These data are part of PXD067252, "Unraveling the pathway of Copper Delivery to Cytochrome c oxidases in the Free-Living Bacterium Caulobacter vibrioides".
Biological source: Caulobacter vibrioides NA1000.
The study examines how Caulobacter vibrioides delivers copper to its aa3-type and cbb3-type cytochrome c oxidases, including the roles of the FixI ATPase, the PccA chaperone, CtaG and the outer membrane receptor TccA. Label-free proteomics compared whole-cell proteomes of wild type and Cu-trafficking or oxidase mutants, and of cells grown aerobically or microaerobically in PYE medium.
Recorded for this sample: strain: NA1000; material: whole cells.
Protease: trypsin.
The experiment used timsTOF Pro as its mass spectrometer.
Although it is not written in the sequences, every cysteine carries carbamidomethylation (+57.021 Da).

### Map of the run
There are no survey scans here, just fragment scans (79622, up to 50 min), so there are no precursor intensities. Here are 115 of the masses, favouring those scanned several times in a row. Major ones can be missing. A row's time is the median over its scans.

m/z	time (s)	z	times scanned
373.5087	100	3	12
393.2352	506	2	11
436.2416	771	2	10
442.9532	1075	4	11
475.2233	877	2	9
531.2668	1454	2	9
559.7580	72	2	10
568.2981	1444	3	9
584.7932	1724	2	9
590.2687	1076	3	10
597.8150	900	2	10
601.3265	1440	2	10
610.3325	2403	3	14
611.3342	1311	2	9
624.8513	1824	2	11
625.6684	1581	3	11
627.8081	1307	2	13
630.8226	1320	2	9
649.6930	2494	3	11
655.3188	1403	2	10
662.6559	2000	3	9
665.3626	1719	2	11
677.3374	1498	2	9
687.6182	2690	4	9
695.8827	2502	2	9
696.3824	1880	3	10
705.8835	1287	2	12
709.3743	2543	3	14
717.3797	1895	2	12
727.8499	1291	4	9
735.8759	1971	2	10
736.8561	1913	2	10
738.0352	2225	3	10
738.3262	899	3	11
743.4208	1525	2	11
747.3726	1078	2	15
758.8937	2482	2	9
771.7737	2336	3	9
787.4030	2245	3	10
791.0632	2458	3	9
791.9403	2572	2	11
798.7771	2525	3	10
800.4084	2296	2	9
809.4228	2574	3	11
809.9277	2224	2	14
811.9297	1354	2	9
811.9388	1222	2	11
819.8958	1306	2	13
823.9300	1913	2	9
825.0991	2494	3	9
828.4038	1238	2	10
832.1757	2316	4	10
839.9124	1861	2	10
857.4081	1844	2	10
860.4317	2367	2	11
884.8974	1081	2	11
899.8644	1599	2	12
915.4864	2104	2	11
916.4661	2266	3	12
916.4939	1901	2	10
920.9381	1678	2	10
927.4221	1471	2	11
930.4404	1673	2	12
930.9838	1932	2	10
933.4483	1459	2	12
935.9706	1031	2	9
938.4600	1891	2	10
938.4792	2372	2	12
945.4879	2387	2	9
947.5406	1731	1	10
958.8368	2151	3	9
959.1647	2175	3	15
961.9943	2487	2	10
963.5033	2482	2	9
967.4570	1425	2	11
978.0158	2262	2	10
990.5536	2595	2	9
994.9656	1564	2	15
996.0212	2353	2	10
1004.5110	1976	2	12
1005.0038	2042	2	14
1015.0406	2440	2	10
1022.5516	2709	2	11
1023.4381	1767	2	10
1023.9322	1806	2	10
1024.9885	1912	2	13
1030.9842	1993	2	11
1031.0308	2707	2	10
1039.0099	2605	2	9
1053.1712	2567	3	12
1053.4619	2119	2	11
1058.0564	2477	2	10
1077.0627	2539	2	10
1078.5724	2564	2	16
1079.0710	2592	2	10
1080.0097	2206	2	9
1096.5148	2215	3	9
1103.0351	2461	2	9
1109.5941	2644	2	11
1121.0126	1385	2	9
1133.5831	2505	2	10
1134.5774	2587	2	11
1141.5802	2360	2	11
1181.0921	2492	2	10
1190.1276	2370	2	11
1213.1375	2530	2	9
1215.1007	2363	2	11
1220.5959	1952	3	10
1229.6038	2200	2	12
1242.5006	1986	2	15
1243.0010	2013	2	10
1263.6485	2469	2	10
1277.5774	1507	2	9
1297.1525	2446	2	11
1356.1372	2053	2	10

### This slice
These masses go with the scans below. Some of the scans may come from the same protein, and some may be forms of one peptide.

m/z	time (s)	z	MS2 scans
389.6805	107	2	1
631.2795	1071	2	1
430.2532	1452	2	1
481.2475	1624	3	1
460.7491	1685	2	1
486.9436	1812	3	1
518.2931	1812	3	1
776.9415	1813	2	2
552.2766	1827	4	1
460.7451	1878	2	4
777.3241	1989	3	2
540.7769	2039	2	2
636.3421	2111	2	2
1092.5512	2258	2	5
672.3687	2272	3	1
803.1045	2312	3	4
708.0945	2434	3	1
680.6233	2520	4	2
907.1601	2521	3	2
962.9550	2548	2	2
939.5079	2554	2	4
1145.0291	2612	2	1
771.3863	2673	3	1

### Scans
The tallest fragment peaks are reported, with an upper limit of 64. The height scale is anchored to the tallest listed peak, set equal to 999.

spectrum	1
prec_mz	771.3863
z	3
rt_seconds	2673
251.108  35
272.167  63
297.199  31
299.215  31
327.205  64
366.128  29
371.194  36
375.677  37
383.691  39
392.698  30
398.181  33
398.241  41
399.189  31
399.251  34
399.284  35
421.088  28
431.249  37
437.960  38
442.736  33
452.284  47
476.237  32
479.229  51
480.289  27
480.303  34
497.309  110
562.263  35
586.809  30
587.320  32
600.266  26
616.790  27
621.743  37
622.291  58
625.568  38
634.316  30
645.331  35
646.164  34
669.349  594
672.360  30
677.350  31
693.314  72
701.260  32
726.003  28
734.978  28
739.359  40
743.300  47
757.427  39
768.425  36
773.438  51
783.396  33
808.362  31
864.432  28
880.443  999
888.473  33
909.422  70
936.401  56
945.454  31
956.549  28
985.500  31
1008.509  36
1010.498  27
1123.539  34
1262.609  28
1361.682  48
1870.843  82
Assignments:
y2: 272.167
y6: 669.349
y7: 783.396
y8: 880.443
y9^2: 476.237
y10: 1008.509
y11: 1123.539
y11^2: 562.263
b4: 327.205
b6: 497.309
b8: 757.427
b14: 1361.682
y7-NH3^2: 383.691
internal PGGW: 398.181
internal APYF: 479.229
internal PYFVD: 622.291
Candidates:
  GLGVVAPYFVDADGAPNPGGWPR 90%
Protein: SURF1-like protein (CCNA_01847, A0A0H3CAG2)

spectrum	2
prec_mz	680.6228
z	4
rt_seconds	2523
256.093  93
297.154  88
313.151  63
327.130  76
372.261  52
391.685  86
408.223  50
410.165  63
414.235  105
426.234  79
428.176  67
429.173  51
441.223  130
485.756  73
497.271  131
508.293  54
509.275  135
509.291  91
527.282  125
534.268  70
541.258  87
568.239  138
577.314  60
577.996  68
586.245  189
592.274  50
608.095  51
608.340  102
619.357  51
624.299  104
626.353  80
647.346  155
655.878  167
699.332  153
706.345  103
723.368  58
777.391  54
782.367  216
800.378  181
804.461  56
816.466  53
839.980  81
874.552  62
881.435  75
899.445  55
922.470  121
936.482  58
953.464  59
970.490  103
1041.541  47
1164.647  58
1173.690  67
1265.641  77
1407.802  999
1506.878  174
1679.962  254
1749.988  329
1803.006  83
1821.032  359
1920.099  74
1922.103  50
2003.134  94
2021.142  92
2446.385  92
Assignments:
y3: 372.261
y7: 874.552
y10: 1173.690
y11^2: 655.878
y12: 1407.802
y13: 1506.878
y15^2: 839.980
y16: 1749.988
y17: 1821.032
y18: 1920.099
y19: 2021.142
y23: 2446.385
b6: 586.245
b7: 699.332
b8: 800.378
b9: 899.445
b10: 970.490
y17-H2O: 1803.006
y19-H2O: 2003.134
b3-H2O: 256.093
b6-H2O: 568.239
b8-H2O: 782.367
b9-H2O: 881.435
b10-NH3: 953.464
internal PNT: 313.151
internal DPN: 327.130
internal PNTL: 426.234
internal DPNT: 428.176
internal PNTLT: 527.282
internal PHAEV: 534.268
internal PNTLTV: 626.353
Candidates:
  ASDPNTLTVAATAVPHAEVLEFIKPK 98%
Protein: Lipoprotein (CCNA_02747, A0A0H3CD03)

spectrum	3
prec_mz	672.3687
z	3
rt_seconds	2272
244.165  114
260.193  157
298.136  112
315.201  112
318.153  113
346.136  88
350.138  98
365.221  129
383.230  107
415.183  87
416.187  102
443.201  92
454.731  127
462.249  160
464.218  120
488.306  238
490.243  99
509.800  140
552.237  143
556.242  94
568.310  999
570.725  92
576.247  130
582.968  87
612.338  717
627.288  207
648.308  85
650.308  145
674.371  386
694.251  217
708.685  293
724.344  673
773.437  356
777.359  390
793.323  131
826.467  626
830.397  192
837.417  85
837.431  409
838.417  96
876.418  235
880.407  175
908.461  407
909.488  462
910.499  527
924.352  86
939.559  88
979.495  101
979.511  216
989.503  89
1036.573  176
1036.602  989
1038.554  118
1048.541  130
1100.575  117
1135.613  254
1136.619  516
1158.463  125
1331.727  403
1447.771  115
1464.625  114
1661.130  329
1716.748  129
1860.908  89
Assignments:
y2: 244.165
y3: 315.201
y6: 612.338
y8: 826.467
y9: 939.559
y10: 1036.602
b5: 556.242
b6: 627.288
b7: 724.344
b8: 837.431
b9: 908.461
b9^2: 454.731
b10: 979.495
y10-H2O^2: 509.800
internal APIT: 383.230
internal HYAA: 443.201
Candidates:
  SPHYAAPIAAPITLPAEAPK 99%
Protein: Glycosyltransferase family 99 protein WbsX (CCNA_00669, A0A0H3C4C1)
Likely co-fragmented peptide: AQFSMVYDHYDPVPQHVADEVIK/4 at m/z 672.82, with y4 488.306, y6 674.371, y7 773.437, y8 910.499, y9 1038.554, y10 1135.613, y12 1331.727

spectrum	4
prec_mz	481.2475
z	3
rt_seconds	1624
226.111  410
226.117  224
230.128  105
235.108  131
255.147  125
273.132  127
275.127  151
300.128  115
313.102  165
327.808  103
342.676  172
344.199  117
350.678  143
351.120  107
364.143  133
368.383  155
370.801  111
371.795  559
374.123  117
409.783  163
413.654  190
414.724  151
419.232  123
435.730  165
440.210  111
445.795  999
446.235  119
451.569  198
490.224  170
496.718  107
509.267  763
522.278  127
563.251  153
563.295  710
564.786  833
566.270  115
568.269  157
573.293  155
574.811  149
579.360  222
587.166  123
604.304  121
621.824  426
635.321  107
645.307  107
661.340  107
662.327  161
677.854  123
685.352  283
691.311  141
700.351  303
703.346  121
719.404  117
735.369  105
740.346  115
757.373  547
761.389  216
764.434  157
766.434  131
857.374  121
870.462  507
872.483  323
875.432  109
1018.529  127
Assignments:
y4: 563.295
y5: 700.351
y5^2: 350.678
y6: 757.373
y7: 870.462
y7^2: 435.730
y8^2: 509.267
y9^2: 573.293
y10^2: 621.824
y2-NH3: 255.147
y6-NH3: 740.346
y9-NH3^2: 564.786
Candidates:
  AQPQFLGHYQPR 99%
Protein: Glycosyltransferase family 99 protein WbsX (CCNA_00669, A0A0H3C4C1)

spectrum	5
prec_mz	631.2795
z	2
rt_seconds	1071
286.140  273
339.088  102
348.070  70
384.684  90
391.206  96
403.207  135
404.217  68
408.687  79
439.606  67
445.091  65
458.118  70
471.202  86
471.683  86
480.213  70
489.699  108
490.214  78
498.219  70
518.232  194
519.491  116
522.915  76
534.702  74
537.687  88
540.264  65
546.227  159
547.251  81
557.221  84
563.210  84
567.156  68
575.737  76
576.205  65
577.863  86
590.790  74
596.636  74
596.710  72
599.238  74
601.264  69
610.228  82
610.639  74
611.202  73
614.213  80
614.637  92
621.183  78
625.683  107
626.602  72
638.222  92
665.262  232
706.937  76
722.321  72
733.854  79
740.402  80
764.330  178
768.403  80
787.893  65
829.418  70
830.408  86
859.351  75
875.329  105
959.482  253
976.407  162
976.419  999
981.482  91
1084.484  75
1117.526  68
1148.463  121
Assignments:
y3: 403.207
y4: 518.232
y5: 665.262
y6: 764.330
y8: 976.419
y9^2: 546.227
y10: 1148.463
b3: 286.140
b5: 498.219
b8: 859.351
b5-H2O: 480.213
Candidates:
  IGDPDVM[+15.9949]DNNR 99%
Protein: Glycosyltransferase family 99 protein WbsX (CCNA_00669, A0A0H3C4C1)

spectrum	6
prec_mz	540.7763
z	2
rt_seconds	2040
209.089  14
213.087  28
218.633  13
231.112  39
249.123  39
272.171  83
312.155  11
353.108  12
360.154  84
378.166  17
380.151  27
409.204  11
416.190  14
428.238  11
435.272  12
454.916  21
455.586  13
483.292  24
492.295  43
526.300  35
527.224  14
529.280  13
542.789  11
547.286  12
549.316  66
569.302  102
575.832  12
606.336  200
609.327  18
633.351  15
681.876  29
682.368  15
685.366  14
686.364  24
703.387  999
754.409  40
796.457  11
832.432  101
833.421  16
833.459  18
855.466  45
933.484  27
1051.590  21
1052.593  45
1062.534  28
Assignments:
y3: 435.272
y4: 492.295
y5: 549.316
y6: 606.336
y7: 703.387
y8: 832.432
y9: 933.484
b2: 249.123
b3: 378.166
y7-NH3: 686.364
b2-H2O: 231.112
b3-H2O: 360.154
internal PGGGF: 416.190
internal PGGGFL: 529.280
Candidates:
  FTEPGGGFLR 99%
Protein: SURF1-like protein (CCNA_01847, A0A0H3CAG2)

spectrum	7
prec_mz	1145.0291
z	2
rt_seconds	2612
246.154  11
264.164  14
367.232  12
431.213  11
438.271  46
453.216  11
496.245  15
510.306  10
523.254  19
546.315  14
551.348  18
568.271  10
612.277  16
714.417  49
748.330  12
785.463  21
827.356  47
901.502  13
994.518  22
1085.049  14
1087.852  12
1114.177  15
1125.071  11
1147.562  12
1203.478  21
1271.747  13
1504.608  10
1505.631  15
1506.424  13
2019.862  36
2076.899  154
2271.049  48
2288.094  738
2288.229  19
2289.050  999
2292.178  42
Assignments:
y2: 246.154
y4: 496.245
y7: 827.356
y11: 1203.478
y13: 1504.608
y18: 2019.862
y19: 2076.899
b4: 367.232
b5: 438.271
b6: 551.348
b7: 714.417
b8: 785.463
parent: 2289.050
Candidates:
  LVGPALYADWGDGFSEDSYAR 99%
Protein: Glycosyltransferase family 99 protein WbsX (CCNA_00669, A0A0H3C4C1)

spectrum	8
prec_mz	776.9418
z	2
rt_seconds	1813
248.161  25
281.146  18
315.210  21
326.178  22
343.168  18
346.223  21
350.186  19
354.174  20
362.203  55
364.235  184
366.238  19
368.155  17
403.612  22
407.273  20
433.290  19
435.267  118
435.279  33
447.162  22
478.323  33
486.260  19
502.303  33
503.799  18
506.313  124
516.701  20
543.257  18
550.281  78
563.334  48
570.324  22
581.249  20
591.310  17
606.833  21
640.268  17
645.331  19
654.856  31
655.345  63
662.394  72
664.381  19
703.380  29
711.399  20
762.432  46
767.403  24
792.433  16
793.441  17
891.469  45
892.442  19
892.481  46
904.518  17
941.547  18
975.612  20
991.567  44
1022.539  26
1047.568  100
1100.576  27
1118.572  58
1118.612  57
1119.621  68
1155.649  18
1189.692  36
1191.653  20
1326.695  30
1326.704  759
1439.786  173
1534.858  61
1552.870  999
Assignments:
y2: 248.161
y4: 362.203
y6: 550.281
y8: 762.432
y9: 891.469
y11: 1047.568
y12: 1118.612
y14: 1326.704
y15: 1439.786
b3: 364.235
b4: 435.267
b5: 506.313
b6: 563.334
b7: 662.394
b9: 904.518
b10^2: 502.303
b12: 1191.653
y12-H2O: 1100.576
y14-H2O^2: 654.856
y14-NH3^2: 655.345
y15-H2O^2: 711.399
b3-H2O: 346.223
parent: 1552.870
y12 13C: 1119.621
Candidates:
  ILHAAGVELVSTGGTK 99%
Protein: Bifunctional purine biosynthesis protein PurH (purH, Q9ABY4)

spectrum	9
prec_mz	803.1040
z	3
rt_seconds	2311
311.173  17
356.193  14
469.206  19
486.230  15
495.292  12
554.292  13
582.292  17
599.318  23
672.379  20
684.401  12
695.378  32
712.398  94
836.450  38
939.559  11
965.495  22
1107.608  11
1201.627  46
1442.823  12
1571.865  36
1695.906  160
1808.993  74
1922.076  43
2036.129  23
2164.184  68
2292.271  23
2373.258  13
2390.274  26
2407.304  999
Assignments:
y8: 836.450
y9: 965.495
y11: 1201.627
y16: 1695.906
y17: 1808.993
y18: 1922.076
y19: 2036.129
y21: 2164.184
y22: 2292.271
b5: 486.230
b6: 599.318
b7: 712.398
b11: 1107.608
b13^2: 672.379
b14: 1442.823
b15: 1571.865
b5-NH3: 469.206
b6-NH3: 582.292
b7-NH3: 695.378
a7: 684.401
parent: 2407.304
internal GANL: 356.193
internal PLQGV: 495.292
Candidates:
  DKGANLIPLQGVHVEPIGTYSAK 99%
Protein: Lipoprotein (CCNA_02747, A0A0H3CD03)

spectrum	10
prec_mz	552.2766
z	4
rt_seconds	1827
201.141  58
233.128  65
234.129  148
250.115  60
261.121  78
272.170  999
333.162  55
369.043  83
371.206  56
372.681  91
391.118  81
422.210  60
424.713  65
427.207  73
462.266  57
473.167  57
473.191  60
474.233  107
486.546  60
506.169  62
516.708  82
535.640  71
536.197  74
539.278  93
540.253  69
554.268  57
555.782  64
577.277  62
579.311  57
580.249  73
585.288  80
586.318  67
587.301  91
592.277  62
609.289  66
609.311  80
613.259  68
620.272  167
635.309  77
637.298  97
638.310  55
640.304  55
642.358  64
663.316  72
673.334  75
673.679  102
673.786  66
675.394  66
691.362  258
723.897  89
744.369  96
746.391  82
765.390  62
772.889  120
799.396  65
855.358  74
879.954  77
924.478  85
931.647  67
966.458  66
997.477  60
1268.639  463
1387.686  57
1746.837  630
Assignments:
y2: 272.170
y6: 744.369
y6^2: 372.681
y10^2: 585.288
y11: 1268.639
y12^2: 691.362
y13^2: 772.889
y17^3: 673.334
internal PYVN: 474.233
internal PYVNY: 637.298
Candidates:
  TSPYVNYLVGRPDNKDDPR 90%
Protein: Lipoprotein (CCNA_02747, A0A0H3CD03)

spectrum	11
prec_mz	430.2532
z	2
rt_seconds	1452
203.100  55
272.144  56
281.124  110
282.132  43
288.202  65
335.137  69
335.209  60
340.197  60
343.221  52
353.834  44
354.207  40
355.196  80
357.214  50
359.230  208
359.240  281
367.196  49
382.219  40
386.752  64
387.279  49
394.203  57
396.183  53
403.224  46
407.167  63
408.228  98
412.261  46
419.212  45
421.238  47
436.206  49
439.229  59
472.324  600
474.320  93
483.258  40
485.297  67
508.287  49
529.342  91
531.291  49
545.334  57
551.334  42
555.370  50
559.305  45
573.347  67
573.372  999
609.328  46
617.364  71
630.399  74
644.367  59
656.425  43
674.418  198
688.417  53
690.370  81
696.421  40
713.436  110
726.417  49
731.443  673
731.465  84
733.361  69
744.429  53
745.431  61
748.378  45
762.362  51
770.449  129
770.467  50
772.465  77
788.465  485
Assignments:
y2: 288.202
y3: 359.240
y4: 472.324
y5: 573.372
y6: 674.418
y7: 731.443
y8: 788.465
y7-H2O: 713.436
y7-H2O^2: 357.214
y8-H2O: 770.449
b6-H2O: 483.258
Candidates:
  AGGTTLALR 99%
Protein: Bifunctional purine biosynthesis protein PurH (purH, Q9ABY4)

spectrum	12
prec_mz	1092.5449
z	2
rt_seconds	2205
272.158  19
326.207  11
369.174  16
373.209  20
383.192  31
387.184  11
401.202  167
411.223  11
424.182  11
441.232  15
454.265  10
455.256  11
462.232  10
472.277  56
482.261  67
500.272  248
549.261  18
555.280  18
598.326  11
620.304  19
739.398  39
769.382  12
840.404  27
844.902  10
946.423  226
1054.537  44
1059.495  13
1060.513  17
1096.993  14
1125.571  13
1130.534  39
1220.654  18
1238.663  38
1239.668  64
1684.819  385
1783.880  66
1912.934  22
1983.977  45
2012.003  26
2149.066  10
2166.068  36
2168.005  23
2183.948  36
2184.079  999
Assignments:
y4: 462.232
y5: 549.261
y6: 620.304
y9: 946.423
y10: 1059.495
y11: 1130.534
y17: 1684.819
y18: 1783.880
y19: 1912.934
y20: 1983.977
b3: 272.158
b4: 401.202
b5: 500.272
b8: 769.382
b9: 840.404
b11: 1054.537
b12: 1125.571
b13: 1238.663
b4-H2O: 383.192
b5-H2O: 482.261
b13-H2O: 1220.654
a4: 373.209
a5: 472.277
parent: 2184.079
internal VPN[+0.9840]G: 369.174
internal PN[+0.9840]GATI: 555.280
Candidates:
  SIAEVPN[+0.9840]GATIAIPNDASTEGR 95%
Protein: Lipoprotein (CCNA_02747, A0A0H3CD03)

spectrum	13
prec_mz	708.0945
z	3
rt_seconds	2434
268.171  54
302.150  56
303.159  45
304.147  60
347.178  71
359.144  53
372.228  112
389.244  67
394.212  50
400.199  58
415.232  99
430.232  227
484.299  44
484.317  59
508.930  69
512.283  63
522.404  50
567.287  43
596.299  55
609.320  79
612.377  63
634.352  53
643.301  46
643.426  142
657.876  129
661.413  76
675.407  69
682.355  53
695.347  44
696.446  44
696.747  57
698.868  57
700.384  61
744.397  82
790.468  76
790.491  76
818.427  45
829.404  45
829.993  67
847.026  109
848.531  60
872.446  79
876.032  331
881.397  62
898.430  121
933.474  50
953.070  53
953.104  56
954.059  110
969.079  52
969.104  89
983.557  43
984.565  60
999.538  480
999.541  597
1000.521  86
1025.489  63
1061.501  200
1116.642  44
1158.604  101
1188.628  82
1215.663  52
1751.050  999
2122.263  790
Assignments:
y4: 430.232
y11^2: 657.876
y15: 1751.050
y15^2: 876.032
b4: 372.228
b14^2: 790.491
b15^2: 847.026
b17^2: 953.070
b11-NH3^2: 612.377
parent: 2122.263
Candidates:
  VSGKPLLLLYRPEILPDAK 90%
Protein: Glycosyltransferase family 99 protein WbsX (CCNA_00669, A0A0H3C4C1)

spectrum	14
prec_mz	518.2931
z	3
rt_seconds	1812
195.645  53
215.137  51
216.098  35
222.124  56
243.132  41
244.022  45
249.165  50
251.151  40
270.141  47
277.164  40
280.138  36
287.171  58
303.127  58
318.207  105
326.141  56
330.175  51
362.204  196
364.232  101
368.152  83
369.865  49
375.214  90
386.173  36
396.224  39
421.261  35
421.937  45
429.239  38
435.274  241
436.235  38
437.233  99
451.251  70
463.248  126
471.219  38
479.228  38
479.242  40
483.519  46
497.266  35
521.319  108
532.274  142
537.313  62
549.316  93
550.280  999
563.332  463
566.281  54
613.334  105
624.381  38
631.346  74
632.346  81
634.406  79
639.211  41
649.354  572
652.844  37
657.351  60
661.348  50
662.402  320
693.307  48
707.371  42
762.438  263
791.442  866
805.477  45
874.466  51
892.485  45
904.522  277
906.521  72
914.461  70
The same neutral mass as scan 8, in a different charge state and at about the same time. Shared peaks include that scan's b3, b4, b6, b7, b9, y4, y6 and y8.
Assignments:
y4: 362.204
y5: 463.248
y6: 550.280
y7: 649.354
y8: 762.438
b3: 364.232
b4: 435.274
b6: 563.332
b7: 662.402
b8: 791.442
b8^2: 396.224
b9: 904.522
y3-H2O: 287.171
y6-H2O: 532.274
y7-H2O: 631.346
y9-NH3: 874.466
y9-H2O^2: 437.233
a7: 634.406
internal EL-CO: 215.137
internal TGG: 216.098
internal EL: 243.132
internal LH: 251.151
Candidates:
  ILHAAGVELVSTGGTK 99%
Protein: Bifunctional purine biosynthesis protein PurH (purH, Q9ABY4)

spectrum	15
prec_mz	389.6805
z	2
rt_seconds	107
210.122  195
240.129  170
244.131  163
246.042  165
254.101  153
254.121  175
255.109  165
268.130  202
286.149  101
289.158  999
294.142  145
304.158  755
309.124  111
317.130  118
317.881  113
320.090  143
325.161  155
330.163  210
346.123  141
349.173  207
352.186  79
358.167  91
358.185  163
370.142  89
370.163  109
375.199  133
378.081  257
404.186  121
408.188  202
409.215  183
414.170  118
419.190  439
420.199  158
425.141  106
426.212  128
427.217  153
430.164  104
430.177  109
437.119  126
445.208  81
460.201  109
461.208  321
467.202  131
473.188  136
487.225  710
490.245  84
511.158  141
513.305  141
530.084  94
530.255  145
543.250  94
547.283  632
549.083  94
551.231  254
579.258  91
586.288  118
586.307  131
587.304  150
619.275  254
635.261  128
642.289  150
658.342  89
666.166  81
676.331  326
Assignments:
y2: 304.158
y3: 375.199
y5: 579.258
y2-H2O: 286.149
y3-NH3: 358.167
Candidates:
  QAGM[+15.9949]AER 30%
  another sequence or form 70%
Protein: MarR family repressor protein (CCNA_03426, A0A0H3CD89), if the peptide is right

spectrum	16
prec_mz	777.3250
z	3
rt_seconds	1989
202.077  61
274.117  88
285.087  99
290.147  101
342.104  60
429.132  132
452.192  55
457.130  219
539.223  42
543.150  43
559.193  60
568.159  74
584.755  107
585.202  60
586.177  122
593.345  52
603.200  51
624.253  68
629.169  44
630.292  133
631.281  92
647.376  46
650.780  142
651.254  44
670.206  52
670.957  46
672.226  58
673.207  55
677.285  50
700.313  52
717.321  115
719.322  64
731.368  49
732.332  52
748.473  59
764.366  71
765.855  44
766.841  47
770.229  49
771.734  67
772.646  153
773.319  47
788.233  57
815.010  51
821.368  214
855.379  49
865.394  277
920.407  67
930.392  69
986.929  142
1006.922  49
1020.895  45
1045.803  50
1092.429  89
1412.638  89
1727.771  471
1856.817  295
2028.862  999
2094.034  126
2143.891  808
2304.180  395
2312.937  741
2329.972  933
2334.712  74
Assignments:
y2: 290.147
y5: 630.292
y6: 717.321
y10^2: 584.755
y12: 1412.638
y15: 1727.771
y16: 1856.817
y18: 2028.862
y19: 2143.891
y15-H2O^2: 855.379
b5-H2O: 585.202
b6-H2O: 672.226
a2: 274.117
parent: 2329.972
internal GQEH: 452.192
Candidates:
  WDGDESDILMGQEHSPQDDR 90%
Protein: Glycosyltransferase family 99 protein WbsX (CCNA_00669, A0A0H3C4C1)

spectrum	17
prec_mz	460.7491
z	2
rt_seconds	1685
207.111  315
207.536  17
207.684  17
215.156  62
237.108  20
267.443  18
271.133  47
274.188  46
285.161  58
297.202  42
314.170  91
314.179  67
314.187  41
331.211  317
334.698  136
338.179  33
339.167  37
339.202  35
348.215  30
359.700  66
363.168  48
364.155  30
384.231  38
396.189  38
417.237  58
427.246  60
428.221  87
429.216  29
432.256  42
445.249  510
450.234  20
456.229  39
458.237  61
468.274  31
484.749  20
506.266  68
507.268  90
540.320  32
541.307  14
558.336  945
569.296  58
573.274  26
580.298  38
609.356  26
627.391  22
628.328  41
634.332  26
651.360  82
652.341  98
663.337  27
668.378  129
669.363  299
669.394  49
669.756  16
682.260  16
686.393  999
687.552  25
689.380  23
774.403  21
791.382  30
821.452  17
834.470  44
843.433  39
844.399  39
Assignments:
y2: 274.188
y3: 331.211
y4: 445.249
y5: 558.336
y6: 686.393
y7^2: 417.237
b3: 363.168
y3-NH3: 314.179
y4-NH3: 428.221
y5-NH3: 541.307
y6-NH3: 669.363
b4-H2O: 458.237
b5-NH3: 573.274
a2: 207.111
Candidates:
  SFQLNGVR 99%
Protein: Glycosyltransferase family 99 protein WbsX (CCNA_00669, A0A0H3C4C1)

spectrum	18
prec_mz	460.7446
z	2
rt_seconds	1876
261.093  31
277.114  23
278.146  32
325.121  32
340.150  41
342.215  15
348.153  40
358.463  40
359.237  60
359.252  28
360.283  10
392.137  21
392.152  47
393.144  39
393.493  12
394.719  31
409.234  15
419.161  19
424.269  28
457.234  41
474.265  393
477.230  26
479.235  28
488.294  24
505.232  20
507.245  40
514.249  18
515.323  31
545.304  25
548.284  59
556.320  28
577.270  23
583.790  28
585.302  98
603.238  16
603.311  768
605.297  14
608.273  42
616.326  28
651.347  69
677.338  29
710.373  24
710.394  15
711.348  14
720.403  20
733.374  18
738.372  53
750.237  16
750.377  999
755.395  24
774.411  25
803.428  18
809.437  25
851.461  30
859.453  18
Assignments:
y3: 359.237
y4: 474.265
y5: 603.311
y6: 750.377
y3-NH3: 342.215
y4-NH3: 457.234
y5-H2O: 585.302
internal FEDL: 505.232
Candidates:
  AVFEDLAR 98%
Protein: Glycosyltransferase family 99 protein WbsX (CCNA_00669, A0A0H3C4C1)

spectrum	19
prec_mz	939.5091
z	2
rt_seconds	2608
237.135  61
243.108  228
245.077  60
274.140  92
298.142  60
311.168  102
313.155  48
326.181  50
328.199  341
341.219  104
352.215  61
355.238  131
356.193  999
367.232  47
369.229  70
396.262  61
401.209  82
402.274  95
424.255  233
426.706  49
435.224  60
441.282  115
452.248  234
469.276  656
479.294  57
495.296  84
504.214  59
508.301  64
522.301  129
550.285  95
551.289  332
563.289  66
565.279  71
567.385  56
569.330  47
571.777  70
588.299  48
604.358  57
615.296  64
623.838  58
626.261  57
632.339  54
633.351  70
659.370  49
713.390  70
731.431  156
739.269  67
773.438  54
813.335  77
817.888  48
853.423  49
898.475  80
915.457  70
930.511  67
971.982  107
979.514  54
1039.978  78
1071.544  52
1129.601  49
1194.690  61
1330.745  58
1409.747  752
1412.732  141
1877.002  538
Assignments:
y5: 550.285
y8: 915.457
y10: 1071.544
y13: 1409.747
b3: 243.108
b4: 356.193
b5: 469.276
b14^2: 713.390
y4-H2O: 435.224
b5-NH3: 452.248
a4: 328.199
a5: 441.282
parent-H2O^2: 930.511
internal NLI: 341.219
Candidates:
  GANLIPLQGVHVEPIGTY 85%
  another sequence or form 15%
Protein: Lipoprotein (CCNA_02747, A0A0H3CD03)

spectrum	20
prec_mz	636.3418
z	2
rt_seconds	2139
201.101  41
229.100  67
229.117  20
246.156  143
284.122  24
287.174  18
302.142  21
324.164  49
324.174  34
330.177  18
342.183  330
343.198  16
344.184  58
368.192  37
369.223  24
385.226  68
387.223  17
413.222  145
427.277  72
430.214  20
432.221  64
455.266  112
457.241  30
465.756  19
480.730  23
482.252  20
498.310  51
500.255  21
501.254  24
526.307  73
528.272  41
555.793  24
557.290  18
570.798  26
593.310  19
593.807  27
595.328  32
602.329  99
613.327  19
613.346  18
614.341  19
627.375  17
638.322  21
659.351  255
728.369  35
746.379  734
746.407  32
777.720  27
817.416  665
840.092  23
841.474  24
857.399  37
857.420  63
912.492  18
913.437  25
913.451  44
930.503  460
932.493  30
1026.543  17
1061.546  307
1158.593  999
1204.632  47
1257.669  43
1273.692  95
Assignments:
y2: 246.156
y4: 432.221
y6: 602.329
y7: 659.351
y7^2: 330.177
y8: 746.379
y9: 817.416
y10: 930.503
y10^2: 465.756
y11: 1061.546
y12: 1158.593
b3: 342.183
b4: 455.266
b5: 526.307
b6: 613.346
b11: 1026.543
y5-NH3: 528.272
y8-H2O: 728.369
y10-H2O: 912.492
y10-NH3^2: 457.241
y12-H2O^2: 570.798
b3-H2O: 324.174
b6-H2O: 595.328
a4: 427.277
a5: 498.310
internal PM: 229.100
internal PMLA: 413.222
internal PMLAS: 500.255
Candidates:
  IPMLASGGIADAR 99%
Protein: Nitropropane dioxygenase/trans-enoyl-CoA reductase family (CCNA_03085, A0A0H3CC85)

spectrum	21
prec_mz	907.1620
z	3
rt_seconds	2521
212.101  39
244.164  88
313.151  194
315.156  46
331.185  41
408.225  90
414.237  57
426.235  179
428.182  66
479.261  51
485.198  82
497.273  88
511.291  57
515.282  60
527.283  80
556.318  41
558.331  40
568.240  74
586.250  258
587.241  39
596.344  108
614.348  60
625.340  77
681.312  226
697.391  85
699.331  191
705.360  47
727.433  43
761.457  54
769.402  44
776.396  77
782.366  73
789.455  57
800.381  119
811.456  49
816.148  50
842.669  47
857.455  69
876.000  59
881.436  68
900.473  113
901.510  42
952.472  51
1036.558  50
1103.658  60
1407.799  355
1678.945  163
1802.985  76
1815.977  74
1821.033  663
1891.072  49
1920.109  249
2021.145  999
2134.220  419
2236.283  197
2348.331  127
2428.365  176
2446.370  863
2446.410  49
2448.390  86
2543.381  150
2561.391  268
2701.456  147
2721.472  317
The same neutral mass as scan 2, in a different charge state and at about the same time. Shared peaks include scan 2's b6, b7, b8, y12, y17, y18, y19 and y23.
Assignments:
y2: 244.164
y6: 761.457
y12: 1407.799
y14^2: 789.455
y15: 1678.945
y17: 1821.033
y18: 1920.109
y19: 2021.145
y20: 2134.220
y23: 2446.370
y24: 2561.391
b5: 485.198
b6: 586.250
b7: 699.331
b8: 800.381
y23-H2O: 2428.365
y24-H2O: 2543.381
b6-H2O: 568.240
b7-H2O: 681.312
b8-H2O: 782.366
b9-H2O: 881.436
b10-H2O: 952.472
internal PN: 212.101
internal PNT: 313.151
internal PNTL: 426.235
internal PNTLT: 527.283
Candidates:
  ASDPNTLTVAATAVPHAEVLEFIKPK 90%
Protein: Lipoprotein (CCNA_02747, A0A0H3CD03)

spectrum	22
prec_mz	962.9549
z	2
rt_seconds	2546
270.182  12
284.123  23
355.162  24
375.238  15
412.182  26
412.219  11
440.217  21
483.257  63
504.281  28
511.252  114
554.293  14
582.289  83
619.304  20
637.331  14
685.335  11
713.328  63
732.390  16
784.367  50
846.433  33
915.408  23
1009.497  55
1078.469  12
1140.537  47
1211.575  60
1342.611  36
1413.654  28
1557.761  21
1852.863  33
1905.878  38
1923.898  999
Assignments: none made
Candidates: not identified
Part of the spectrum fits: APDAGVAMAMYNLDESIR/2 at m/z 962.45, with b3 284.123, b4 355.162, y3 375.238, b5 412.182, y4 504.281, b6 511.252, b7 582.289, y5 619.304, b8 713.328, y6 732.390, b9 784.367, y7 846.433, b10 915.408, y8 1009.497, b11 1078.469, y9 1140.537, y10 1211.575, y11 1342.611, y12 1413.654, y17 1852.863

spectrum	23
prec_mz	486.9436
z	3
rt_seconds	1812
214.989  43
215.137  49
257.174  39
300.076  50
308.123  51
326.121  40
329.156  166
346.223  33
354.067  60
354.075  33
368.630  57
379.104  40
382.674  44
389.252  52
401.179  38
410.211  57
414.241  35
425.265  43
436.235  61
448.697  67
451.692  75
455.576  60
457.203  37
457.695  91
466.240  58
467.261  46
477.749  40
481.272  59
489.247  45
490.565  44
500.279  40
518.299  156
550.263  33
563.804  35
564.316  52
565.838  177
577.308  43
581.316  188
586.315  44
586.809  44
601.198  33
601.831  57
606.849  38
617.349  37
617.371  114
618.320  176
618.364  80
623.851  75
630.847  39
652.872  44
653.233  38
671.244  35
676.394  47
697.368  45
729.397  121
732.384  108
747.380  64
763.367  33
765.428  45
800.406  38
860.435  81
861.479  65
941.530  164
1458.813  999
Assignments:
y3: 389.252
y4: 518.299
y5: 617.371
y7: 861.479
y9^2: 565.838
b3: 329.156
b8: 941.530
b10^2: 586.315
y4-H2O: 500.279
b5-NH3: 581.316
b10-H2O^2: 577.308
parent-NH3^3: 481.272
parent: 1458.813
Candidates:
  GRDIRPFVETLR 99%
Protein: Glycosyltransferase family 99 protein WbsX (CCNA_00669, A0A0H3C4C1)

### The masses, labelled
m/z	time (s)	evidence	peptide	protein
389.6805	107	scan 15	QAGM[+15.9949]AER (only a guess)	MarR family repressor protein (A0A0H3CD89), if the peptide is right
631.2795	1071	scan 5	IGDPDVM[+15.9949]DNNR	Glycosyltransferase family 99 protein WbsX (A0A0H3C4C1)
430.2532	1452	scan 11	AGGTTLALR	purH
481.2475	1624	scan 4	AQPQFLGHYQPR	Glycosyltransferase family 99 protein WbsX (A0A0H3C4C1)
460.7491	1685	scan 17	SFQLNGVR	Glycosyltransferase family 99 protein WbsX (A0A0H3C4C1)
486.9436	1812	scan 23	GRDIRPFVETLR	Glycosyltransferase family 99 protein WbsX (A0A0H3C4C1)
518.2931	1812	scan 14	ILHAAGVELVSTGGTK	purH
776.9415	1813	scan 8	ILHAAGVELVSTGGTK	purH
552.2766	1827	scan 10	TSPYVNYLVGRPDNKDDPR	Lipoprotein (A0A0H3CD03)
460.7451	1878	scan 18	AVFEDLAR	Glycosyltransferase family 99 protein WbsX (A0A0H3C4C1)
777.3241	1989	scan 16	WDGDESDILMGQEHSPQDDR	Glycosyltransferase family 99 protein WbsX (A0A0H3C4C1)
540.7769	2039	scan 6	FTEPGGGFLR	SURF1-like protein (A0A0H3CAG2)
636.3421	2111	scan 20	IPMLASGGIADAR	Nitropropane dioxygenase/trans-enoyl-CoA reductase family (A0A0H3CC85)
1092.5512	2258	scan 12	SIAEVPN[+0.9840]GATIAIPNDASTEGR	Lipoprotein (A0A0H3CD03)
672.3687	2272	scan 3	SPHYAAPIAAPITLPAEAPK	Glycosyltransferase family 99 protein WbsX (A0A0H3C4C1)
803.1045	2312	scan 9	DKGANLIPLQGVHVEPIGTYSAK	Lipoprotein (A0A0H3CD03)
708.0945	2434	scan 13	VSGKPLLLLYRPEILPDAK	Glycosyltransferase family 99 protein WbsX (A0A0H3C4C1)
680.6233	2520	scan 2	ASDPNTLTVAATAVPHAEVLEFIKPK	Lipoprotein (A0A0H3CD03)
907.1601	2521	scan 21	ASDPNTLTVAATAVPHAEVLEFIKPK	Lipoprotein (A0A0H3CD03)
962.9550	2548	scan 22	unknown	-
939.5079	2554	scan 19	GANLIPLQGVHVEPIGTY	Lipoprotein (A0A0H3CD03)
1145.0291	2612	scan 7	LVGPALYADWGDGFSEDSYAR	Glycosyltransferase family 99 protein WbsX (A0A0H3C4C1)
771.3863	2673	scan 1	GLGVVAPYFVDADGAPNPGGWPR	SURF1-like protein (A0A0H3CAG2)

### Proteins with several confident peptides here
- Scans 1 and 6: 2 peptides of SURF1-like protein (CCNA_01847, A0A0H3CAG2). These scans cover residues 146-155 and 177-199 of its 245 residues.
- Scans 2, 9, 10, 12, 19 and 21: 5 peptides of Lipoprotein (CCNA_02747, A0A0H3CD03). These scans cover residues 29-54, 99-121, 124-145 and 223-241 of its 270 residues.
- Scans 3, 4, 5, 7, 13, 16, 17, 18 and 23: 9 peptides of Glycosyltransferase family 99 protein WbsX (CCNA_00669, A0A0H3C4C1). These scans cover residues 67-87, 103-110, 202-221, 253-264, 338-365, 375-393, 651-662 and 728-738 of its 818 residues.
- Scans 8, 11 and 14: 2 peptides of Bifunctional purine biosynthesis protein PurH (purH, Q9ABY4). These scans cover residues 35-50 and 172-180 of its 529 residues.